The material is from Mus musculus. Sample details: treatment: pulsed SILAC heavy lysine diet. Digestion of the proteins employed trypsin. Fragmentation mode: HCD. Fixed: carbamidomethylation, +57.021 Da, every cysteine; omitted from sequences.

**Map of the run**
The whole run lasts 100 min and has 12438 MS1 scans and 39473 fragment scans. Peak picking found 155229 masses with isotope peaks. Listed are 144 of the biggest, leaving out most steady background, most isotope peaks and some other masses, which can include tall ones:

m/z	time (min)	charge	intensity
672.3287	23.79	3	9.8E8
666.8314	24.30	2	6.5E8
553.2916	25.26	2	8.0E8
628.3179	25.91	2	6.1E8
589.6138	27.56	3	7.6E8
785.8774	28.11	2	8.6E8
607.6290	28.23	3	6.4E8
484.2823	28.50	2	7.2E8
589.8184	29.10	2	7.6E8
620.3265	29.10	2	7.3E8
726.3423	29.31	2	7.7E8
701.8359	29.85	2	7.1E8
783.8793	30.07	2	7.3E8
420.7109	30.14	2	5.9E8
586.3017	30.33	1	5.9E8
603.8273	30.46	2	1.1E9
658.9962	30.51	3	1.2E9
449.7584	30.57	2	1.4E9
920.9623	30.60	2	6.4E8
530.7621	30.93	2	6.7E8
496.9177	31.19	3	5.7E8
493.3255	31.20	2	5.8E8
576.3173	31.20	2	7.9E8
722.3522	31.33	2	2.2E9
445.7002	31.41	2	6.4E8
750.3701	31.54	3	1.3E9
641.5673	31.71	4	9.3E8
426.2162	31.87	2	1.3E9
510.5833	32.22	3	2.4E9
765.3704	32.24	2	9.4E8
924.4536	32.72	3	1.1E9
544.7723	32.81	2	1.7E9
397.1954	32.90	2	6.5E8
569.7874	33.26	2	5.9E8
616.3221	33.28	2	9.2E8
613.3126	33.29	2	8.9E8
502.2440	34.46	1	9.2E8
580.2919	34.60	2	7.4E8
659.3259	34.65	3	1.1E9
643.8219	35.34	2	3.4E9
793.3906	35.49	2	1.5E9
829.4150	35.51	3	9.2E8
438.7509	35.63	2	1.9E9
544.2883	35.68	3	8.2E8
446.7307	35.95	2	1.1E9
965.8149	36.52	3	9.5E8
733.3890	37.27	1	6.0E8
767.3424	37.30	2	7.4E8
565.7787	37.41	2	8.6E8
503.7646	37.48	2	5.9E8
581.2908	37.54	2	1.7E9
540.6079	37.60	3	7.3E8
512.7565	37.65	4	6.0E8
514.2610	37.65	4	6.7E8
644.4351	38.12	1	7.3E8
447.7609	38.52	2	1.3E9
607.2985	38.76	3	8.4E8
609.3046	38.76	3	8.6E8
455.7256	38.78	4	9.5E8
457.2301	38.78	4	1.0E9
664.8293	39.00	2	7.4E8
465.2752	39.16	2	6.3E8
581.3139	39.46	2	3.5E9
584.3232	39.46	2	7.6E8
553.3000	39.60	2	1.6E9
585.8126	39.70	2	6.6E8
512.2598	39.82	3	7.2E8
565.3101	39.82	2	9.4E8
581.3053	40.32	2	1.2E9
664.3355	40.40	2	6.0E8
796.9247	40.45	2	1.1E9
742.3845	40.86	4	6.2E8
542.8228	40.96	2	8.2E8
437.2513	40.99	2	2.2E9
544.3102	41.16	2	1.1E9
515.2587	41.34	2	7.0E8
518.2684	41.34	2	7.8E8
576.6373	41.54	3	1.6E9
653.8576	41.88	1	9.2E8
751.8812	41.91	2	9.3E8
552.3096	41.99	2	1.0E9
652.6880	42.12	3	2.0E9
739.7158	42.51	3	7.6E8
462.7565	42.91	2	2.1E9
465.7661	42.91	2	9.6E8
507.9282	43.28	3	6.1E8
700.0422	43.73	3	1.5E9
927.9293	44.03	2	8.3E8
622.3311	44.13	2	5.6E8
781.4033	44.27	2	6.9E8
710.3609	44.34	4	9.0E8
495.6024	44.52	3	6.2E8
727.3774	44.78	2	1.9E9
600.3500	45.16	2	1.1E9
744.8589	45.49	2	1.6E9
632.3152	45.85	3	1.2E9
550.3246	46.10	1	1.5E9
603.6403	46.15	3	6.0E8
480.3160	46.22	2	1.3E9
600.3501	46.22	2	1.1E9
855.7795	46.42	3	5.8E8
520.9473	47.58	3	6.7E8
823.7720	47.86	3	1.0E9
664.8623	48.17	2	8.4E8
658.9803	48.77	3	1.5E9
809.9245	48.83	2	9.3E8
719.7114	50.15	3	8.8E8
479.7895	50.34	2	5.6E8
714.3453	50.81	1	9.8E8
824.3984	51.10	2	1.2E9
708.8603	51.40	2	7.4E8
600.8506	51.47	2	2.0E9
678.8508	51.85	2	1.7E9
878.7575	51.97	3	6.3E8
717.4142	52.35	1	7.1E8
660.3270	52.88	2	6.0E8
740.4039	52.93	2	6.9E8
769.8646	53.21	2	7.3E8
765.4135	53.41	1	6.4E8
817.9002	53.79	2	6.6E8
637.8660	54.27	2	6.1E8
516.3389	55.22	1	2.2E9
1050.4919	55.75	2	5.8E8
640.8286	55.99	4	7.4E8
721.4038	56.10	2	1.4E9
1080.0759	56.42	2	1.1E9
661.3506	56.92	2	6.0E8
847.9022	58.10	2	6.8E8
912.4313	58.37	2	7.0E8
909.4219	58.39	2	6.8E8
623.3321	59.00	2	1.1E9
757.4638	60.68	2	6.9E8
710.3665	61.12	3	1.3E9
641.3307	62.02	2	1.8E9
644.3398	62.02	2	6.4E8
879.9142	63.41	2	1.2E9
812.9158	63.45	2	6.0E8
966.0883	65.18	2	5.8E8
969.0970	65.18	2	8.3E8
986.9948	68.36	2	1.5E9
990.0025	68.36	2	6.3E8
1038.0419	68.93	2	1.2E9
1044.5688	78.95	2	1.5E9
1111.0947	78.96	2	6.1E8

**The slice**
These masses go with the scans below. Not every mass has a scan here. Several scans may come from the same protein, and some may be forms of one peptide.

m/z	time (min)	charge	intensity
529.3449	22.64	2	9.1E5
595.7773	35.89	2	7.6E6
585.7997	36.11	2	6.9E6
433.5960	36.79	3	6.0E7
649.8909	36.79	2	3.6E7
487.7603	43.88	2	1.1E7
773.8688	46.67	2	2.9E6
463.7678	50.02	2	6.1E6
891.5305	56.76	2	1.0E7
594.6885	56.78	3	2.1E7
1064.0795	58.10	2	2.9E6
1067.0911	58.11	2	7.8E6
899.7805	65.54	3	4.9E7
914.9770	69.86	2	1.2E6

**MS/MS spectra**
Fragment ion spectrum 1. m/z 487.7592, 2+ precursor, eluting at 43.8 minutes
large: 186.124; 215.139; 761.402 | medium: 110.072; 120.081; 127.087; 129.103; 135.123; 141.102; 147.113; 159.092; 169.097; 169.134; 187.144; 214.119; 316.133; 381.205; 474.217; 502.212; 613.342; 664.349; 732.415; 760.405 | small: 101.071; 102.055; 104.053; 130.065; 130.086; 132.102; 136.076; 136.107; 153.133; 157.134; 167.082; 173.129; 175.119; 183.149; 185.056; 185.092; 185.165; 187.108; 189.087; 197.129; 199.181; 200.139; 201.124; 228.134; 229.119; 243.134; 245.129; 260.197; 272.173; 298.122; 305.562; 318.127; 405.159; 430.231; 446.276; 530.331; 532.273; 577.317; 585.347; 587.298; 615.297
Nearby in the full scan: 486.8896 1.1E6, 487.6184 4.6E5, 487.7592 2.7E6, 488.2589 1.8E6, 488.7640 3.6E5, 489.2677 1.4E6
Fragment matches:
- 175.119: y1+
- 532.273: y4+
- 215.139: b2+
- 197.129: b2-H2O+
- 187.144: a2+
- 102.055: immonium E
Best match: LTLDDIER
Confidence: 0.35

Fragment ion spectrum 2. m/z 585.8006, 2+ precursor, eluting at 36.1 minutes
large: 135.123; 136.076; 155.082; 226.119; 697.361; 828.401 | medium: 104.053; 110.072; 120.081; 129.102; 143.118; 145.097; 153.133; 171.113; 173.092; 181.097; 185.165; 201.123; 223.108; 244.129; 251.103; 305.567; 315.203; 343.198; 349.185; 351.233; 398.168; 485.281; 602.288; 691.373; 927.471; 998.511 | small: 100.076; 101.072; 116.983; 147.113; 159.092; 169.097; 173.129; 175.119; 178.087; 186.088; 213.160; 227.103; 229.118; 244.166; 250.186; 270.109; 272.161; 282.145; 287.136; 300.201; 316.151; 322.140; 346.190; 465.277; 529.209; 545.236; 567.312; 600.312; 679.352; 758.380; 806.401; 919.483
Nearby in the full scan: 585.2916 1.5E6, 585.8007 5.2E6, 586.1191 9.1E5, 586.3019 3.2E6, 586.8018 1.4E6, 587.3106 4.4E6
Fragment matches:
- 153.133: y1+
- 300.201: y2+
- 485.281: y4+
- 600.312: y5+
- 697.361: y6+
- 349.185: y6++
- 828.401: y7+
- 927.471: y8+
- 998.511: y9+
- 173.092: b2+
- 244.129: b3+
- 343.198: b4+
- 135.123: y1-H2O+
- 679.352: y6-H2O+
- 155.082: b2-H2O+
- 226.119: b3-H2O+
- 145.097: a2+
- 315.203: a4+
- 143.118: internal-AV-CO
- 171.113: internal-AV
- 186.088: internal-GQ
- 270.109: internal-PDG
- 272.161: internal-TAV
- 398.168: internal-PDGQ
- 545.236: internal-PDGQF
- 101.072: immonium Q
- 104.053: immonium M
- 120.081: immonium F
Best match: ATAVMPDGQFK[Label:13C(6)]
Confidence: 0.99

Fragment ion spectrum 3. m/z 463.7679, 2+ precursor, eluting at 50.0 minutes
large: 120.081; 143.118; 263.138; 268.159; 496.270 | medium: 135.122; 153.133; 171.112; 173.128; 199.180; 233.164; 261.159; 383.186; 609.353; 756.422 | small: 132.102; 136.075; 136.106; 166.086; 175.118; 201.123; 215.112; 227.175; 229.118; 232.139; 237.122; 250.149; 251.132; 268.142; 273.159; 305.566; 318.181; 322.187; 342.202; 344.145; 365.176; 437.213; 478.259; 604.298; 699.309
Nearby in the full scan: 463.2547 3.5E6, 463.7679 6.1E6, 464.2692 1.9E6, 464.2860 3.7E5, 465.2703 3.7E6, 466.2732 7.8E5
Fragment matches:
- 153.133: y1+
- 268.159: y2+
- 383.186: y3+
- 496.270: y4+
- 609.353: y5+
- 756.422: y6+
- 171.112: b2+
- 318.181: b3+
- 135.122: y1-H2O+
- 136.106: y1-NH3+
- 250.149: y2-H2O+
- 251.132: y2-NH3+
- 365.176: y3-H2O+
- 478.259: y4-H2O+
- 143.118: a2+
- 199.180: internal-II-CO
- 201.123: internal-ID-CO
- 227.175: internal-II
- 229.118: internal-ID
- 233.164: internal-LF-CO
- 261.159: internal-LF
- 342.202: internal-IID
- 344.145: internal-IDD
- 120.081: immonium F
Best match: GLFIIDDK[Label:13C(6)]
Confidence: 0.99

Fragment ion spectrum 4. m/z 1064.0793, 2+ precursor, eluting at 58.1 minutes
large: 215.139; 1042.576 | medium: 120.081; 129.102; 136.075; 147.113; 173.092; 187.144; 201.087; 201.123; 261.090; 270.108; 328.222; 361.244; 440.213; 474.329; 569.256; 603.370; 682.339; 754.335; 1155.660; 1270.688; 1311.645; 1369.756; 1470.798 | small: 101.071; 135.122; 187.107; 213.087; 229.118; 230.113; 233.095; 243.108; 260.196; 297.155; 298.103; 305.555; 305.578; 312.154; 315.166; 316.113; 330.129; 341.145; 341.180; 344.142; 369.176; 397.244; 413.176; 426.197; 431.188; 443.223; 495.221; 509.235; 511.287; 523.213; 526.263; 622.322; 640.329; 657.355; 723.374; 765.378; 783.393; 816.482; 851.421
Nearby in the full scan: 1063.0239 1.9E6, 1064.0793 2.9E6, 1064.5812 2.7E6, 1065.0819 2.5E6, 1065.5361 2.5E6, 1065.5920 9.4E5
Fragment matches:
- 147.113: y1+
- 260.196: y2+
- 361.244: y3+
- 474.329: y4+
- 603.370: y5+
- 816.482: y7+
- 1042.576: y9+
- 1155.660: y10+
- 1270.688: y11+
- 1369.756: y12+
- 1470.798: y13+
- 215.139: b2+
- 328.222: b3+
- 657.355: b6+
- 129.102: y1-H2O+
- 397.244: b4-H2O+
- 511.287: b5-H2O+
- 640.329: b6-NH3+
- 187.144: a2+
- 201.123: internal-LS
- 229.118: internal-DI
- 230.113: internal-QT
- 243.108: internal-NQ
- 297.155: internal-LSN-H2O
- 315.166: internal-LSN
- 341.145: internal-PEN
- 431.188: internal-SNQT
- 440.213: internal-PENV
- 443.223: internal-LSNQ
- 569.256: internal-PENVE
- 682.339: internal-PENVEI
- 101.071: immonium Q
Best match: TILSNQTVDIPENVEITLK
Confidence: 0.99

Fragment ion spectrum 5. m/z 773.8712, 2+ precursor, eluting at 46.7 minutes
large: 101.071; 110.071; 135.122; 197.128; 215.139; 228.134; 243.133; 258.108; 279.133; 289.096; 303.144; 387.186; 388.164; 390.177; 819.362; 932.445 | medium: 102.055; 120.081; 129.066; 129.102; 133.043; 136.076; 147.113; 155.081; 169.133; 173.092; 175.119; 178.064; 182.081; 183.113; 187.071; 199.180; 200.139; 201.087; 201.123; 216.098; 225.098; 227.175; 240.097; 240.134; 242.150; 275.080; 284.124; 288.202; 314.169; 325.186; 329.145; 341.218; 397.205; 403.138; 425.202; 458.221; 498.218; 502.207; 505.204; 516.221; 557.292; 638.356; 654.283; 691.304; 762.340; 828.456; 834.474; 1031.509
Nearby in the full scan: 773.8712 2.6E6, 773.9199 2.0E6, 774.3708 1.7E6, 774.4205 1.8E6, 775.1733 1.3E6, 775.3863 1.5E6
Fragment matches:
- 303.144: y2+
- 390.177: y3+
- 505.204: y4+
- 691.304: y6+
- 762.340: y7+
- 819.362: y8+
- 932.445: y9+
- 1031.509: y10+
- 228.134: b2+
- 388.164: b3+
- 516.221: b4+
- 200.139: a2+
- 216.098: internal-GAS
- 242.150: internal-IGA
- 341.218: internal-QVI
- 403.138: internal-NCQ
- 502.207: internal-NCQV
- 101.071: immonium Q
- 110.071: immonium H
- 120.081: immonium F
- 133.043: immonium C(cam)
Best match: LNCQVIGASVDSHF
Confidence: 0.99

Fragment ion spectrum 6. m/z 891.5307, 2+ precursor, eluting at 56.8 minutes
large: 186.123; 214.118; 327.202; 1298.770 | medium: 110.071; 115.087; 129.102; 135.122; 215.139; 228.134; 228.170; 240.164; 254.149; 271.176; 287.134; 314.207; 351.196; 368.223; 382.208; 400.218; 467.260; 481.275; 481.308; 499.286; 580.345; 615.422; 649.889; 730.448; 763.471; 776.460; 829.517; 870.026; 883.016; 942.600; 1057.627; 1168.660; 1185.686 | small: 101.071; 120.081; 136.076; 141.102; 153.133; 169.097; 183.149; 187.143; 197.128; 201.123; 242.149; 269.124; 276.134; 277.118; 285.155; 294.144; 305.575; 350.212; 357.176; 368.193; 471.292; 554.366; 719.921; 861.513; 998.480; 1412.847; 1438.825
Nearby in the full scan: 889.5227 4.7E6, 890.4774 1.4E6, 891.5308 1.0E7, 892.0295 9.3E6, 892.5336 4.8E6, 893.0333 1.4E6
Fragment matches:
- 615.422: y5+
- 730.448: y6+
- 829.517: y7+
- 942.600: y8+
- 1057.627: y9+
- 1185.686: y10+
- 1298.770: y11+
- 649.889: y11++
- 214.118: b2+
- 327.202: b3+
- 129.102: y1-H2O+
- 228.170: y2-H2O+
- 1168.660: y10-NH3+
- 1438.825: y12-NH3+
- 719.921: y12-NH3++
- 776.460: y13-NH3++
- 467.260: b4-NH3+
- 580.345: b5-NH3+
- 186.123: a2+
- 883.016: precursor-NH3++
- 228.134: internal-QV
- 242.149: internal-LQ
- 271.176: internal-LR[Deamidated]
- 357.176: internal-LQD
- 101.071: immonium Q
Best match: NVLR[Deamidated]LQDLVDKLQVK
Confidence: 0.90

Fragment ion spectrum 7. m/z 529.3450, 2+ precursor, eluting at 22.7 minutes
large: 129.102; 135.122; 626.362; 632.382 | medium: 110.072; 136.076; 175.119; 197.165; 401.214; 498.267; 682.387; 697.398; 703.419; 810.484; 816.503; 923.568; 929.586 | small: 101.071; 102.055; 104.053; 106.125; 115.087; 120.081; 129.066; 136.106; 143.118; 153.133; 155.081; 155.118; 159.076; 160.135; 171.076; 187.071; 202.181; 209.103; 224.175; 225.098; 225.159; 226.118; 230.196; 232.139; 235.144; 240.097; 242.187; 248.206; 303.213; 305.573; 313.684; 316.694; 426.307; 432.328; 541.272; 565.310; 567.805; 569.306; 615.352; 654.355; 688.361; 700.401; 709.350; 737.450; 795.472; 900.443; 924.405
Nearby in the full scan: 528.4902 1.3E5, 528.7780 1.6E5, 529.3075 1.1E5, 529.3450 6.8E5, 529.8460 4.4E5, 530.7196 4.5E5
Fragment matches:
- 632.382: y5+
- 316.694: y5++
- 703.419: y6+
- 816.503: y7+
- 929.586: y8+
- 242.187: b2+
- 426.307: b4+
- 129.102: y1-H2O+
- 615.352: y5-NH3+
- 224.175: b2-H2O+
- 225.159: b2-NH3+
- 101.071: immonium Q
- 120.081: immonium F
Best match: KLLAQFPLK
Confidence: 0.75
Competing matches: KLLSTAIRR (0.05)
Another sequence also explains some of the peaks.

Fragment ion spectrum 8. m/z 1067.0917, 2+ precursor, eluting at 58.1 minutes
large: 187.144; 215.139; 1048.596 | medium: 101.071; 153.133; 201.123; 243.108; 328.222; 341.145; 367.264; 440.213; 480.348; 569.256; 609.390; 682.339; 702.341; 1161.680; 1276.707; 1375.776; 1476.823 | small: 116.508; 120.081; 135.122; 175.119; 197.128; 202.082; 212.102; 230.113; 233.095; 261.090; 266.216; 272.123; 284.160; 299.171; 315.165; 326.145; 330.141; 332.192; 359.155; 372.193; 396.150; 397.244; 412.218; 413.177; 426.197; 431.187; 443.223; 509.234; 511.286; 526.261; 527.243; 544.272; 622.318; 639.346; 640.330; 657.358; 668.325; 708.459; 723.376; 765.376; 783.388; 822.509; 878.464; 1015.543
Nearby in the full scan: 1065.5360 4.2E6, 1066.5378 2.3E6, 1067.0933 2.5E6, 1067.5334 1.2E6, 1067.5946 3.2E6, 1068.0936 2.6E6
Compared with scan 4, this peptide measures about 6.02 Da heavier. Recurring here: scan 4's b2+, b3+ and b6+. Moved by the same mass: scan 4's y1+ to 153.133, y2+ to 266.216, y3+ to 367.264, y4+ to 480.348, y5+ to 609.390.
Fragment matches:
- 153.133: y1+
- 266.216: y2+
- 367.264: y3+
- 480.348: y4+
- 609.390: y5+
- 708.459: y6+
- 822.509: y7+
- 1048.596: y9+
- 1161.680: y10+
- 1276.707: y11+
- 1375.776: y12+
- 1476.823: y13+
- 215.139: b2+
- 328.222: b3+
- 657.358: b6+
- 135.122: y1-H2O+
- 197.128: b2-H2O+
- 397.244: b4-H2O+
- 511.286: b5-H2O+
- 639.346: b6-H2O+
- 640.330: b6-NH3+
- 187.144: a2+
- 201.123: internal-LS
- 202.082: internal-SN
- 212.102: internal-QT-H2O
- 230.113: internal-QT
- 243.108: internal-NQ
- 315.165: internal-LSN
- 330.141: internal-SNQ
- 341.145: internal-PEN
- 431.187: internal-SNQT
- 440.213: internal-PENV
- 443.223: internal-LSNQ
- 569.256: internal-PENVE
- 682.339: internal-PENVEI
- 101.071: immonium Q
Best match: TILSNQTVDIPENVEITLK[Label:13C(6)]
Confidence: 0.99

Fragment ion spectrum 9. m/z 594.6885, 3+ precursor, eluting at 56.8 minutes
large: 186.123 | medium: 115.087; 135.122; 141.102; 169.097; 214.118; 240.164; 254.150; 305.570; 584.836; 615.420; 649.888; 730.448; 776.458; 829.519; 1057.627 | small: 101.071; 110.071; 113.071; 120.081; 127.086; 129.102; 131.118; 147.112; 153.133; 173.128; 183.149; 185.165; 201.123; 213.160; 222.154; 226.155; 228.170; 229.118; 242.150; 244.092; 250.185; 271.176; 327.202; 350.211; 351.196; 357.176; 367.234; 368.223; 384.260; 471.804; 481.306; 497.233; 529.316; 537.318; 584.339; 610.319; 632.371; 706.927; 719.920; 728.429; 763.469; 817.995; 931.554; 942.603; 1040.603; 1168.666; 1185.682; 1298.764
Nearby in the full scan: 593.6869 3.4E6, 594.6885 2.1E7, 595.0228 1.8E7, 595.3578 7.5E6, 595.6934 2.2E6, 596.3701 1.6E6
The same neutral mass as scan 6, at another charge and at about the same time. The peaks in common include that scan's y5+, y6+, y7+, y8+, y9+, y10+, y11+ and y11++.
Fragment matches:
- 147.112: y1+
- 615.420: y5+
- 730.448: y6+
- 829.519: y7+
- 942.603: y8+
- 471.804: y8++
- 1057.627: y9+
- 529.316: y9++
- 1185.682: y10+
- 1298.764: y11+
- 649.888: y11++
- 728.429: y12++
- 214.118: b2+
- 327.202: b3+
- 129.102: y1-H2O+
- 228.170: y2-H2O+
- 1040.603: y9-NH3+
- 1168.666: y10-NH3+
- 584.339: y10-H2O++
- 584.836: y10-NH3++
- 719.920: y12-NH3++
- 776.458: y13-NH3++
- 186.123: a2+
- 185.165: internal-VL-CO
- 201.123: internal-DL-CO
- 213.160: internal-VL
- 229.118: internal-DL
- 242.150: internal-LQ
- 244.092: internal-QD
- 271.176: internal-LR[Deamidated]
- 357.176: internal-LQD
- 384.260: internal-LR[Deamidated]L
- 101.071: immonium Q
Best match: NVLR[Deamidated]LQDLVDKLQVK
Confidence: 0.90

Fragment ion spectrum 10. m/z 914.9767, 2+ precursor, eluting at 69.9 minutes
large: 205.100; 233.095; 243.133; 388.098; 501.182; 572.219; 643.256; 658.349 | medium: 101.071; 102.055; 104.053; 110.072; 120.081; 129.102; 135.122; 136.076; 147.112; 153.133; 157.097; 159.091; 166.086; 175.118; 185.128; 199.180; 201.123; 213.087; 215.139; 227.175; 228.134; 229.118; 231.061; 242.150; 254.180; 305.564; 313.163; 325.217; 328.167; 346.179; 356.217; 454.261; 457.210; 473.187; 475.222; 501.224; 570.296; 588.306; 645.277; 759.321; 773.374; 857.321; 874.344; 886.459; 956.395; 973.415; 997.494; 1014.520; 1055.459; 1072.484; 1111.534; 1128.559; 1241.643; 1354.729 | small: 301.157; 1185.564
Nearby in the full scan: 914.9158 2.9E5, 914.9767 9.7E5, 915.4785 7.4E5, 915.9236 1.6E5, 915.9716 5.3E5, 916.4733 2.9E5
Fragment matches:
- 153.133: y1+
- 254.180: y2+
- 325.217: y3+
- 454.261: y4+
- 658.349: y6+
- 773.374: y7+
- 886.459: y8+
- 1014.520: y9+
- 1128.559: y10+
- 1241.643: y11+
- 1354.729: y12+
- 233.095: b2+
- 346.179: b3+
- 475.222: b4+
- 588.306: b5+
- 135.122: y1-H2O+
- 997.494: y9-NH3+
- 1111.534: y10-NH3+
- 328.167: b3-H2O+
- 457.210: b4-H2O+
- 570.296: b5-H2O+
- 205.100: a2+
- 356.217: internal-LEL
- 101.071: immonium Q
- 102.055: immonium E
- 104.053: immonium M
- 120.081: immonium F
Best match: TMLELLNQLDGFEATK[Label:13C(6)]
Confidence: 0.99

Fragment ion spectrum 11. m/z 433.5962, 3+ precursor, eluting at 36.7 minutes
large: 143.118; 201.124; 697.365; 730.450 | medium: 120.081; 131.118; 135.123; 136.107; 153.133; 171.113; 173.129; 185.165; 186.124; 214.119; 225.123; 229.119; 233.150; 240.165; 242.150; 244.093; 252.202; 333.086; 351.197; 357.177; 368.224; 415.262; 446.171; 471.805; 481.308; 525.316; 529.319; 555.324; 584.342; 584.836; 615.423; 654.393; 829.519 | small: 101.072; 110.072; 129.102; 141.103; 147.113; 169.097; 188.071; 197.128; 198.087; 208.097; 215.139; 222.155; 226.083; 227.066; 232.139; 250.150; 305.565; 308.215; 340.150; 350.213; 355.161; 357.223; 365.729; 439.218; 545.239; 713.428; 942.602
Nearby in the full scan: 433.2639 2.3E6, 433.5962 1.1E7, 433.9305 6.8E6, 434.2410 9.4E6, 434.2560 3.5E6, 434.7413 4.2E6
Against scan 9, the neutral mass is about 483.28 Da lighter. Shared peaks include scan 9's y1+, y5+, y6+, y7+, y8+, y8++ and y9++.
Fragment matches:
- 147.113: y1+
- 615.423: y5+
- 308.215: y5++
- 730.450: y6+
- 365.729: y6++
- 829.519: y7+
- 415.262: y7++
- 942.602: y8+
- 471.805: y8++
- 529.319: y9++
- 242.150: b2+
- 357.177: b3+
- 129.102: y1-H2O+
- 713.428: y6-NH3+
- 584.342: y10-H2O++
- 584.836: y10-NH3++
- 225.123: b2-NH3+
- 340.150: b3-NH3+
- 101.072: immonium Q
Best match: LQDLVDKLQVK
Confidence: 0.99

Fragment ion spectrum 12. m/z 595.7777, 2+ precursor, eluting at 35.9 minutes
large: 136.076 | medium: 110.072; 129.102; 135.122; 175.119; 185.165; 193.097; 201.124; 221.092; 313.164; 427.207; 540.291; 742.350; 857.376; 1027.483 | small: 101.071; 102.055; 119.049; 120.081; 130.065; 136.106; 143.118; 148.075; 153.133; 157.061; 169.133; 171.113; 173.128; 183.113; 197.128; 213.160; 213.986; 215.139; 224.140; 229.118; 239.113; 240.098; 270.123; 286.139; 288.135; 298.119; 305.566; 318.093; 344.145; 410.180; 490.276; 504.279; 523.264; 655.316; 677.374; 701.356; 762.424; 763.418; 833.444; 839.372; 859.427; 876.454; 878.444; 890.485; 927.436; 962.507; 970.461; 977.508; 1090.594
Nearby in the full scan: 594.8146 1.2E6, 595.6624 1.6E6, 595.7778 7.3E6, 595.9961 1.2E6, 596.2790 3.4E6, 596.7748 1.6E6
Fragment matches:
- 153.133: y1+
- 313.164: y2+
- 427.207: y3+
- 540.291: y4+
- 655.316: y5+
- 742.350: y6+
- 857.376: y7+
- 970.461: y8+
- 1027.483: y9+
- 221.092: b2+
- 135.122: y1-H2O+
- 136.106: y1-NH3+
- 410.180: y3-NH3+
- 523.264: y4-NH3+
- 839.372: y7-H2O+
- 193.097: a2+
- 143.118: internal-GL-CO
- 171.113: internal-GL
- 201.124: internal-LD-CO
- 229.118: internal-LD
- 286.139: internal-GLD
- 318.093: internal-DSD
- 136.076: immonium Y
Best match: YGLDSDLNCK[Label:13C(6)]
Confidence: 0.99

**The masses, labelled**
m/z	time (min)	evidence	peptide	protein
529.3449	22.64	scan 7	KLLAQFPLK (uncertain)	cDNA sequence CK137956 (B1AYM9), if the peptide is right
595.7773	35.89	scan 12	YGLDSDLNCK[Label:13C(6)]	Serpinf1
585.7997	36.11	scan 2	ATAVMPDGQFK[Label:13C(6)]	Prdx1
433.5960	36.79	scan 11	LQDLVDKLQVK	Myh3
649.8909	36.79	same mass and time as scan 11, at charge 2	LQDLVDKLQVK	Myh3
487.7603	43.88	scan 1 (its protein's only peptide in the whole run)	LTLDDIER (only a guess)	Ubl4a, if the peptide is right (rests on one peptide)
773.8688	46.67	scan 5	LNCQVIGASVDSHF	Prdx1
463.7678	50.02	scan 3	GLFIIDDK[Label:13C(6)]	Prdx1 (or a close relative)
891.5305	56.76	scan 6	NVLR[Deamidated]LQDLVDKLQVK	Myh3
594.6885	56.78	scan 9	NVLR[Deamidated]LQDLVDKLQVK	Myh3
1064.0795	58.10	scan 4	TILSNQTVDIPENVEITLK	Rpl9
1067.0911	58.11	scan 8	TILSNQTVDIPENVEITLK[Label:13C(6)]	Rpl9
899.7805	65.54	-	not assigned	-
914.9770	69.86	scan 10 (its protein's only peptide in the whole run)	TMLELLNQLDGFEATK[Label:13C(6)]	Psmc5 (rests on one peptide)

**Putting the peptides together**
- Scans 2, 3 and 5: 3 peptides of Peroxiredoxin-1 (Prdx1, P35700). These scans cover residues 17-27, 69-82 and 129-136 of its 199 residues. 1 of the peptides could also come from a close relative.
- Scans 6, 9 and 11: 2 peptides of Myosin-3 (Myh3, P13541). These scans cover residues 1861-1875 of its 1940 residues.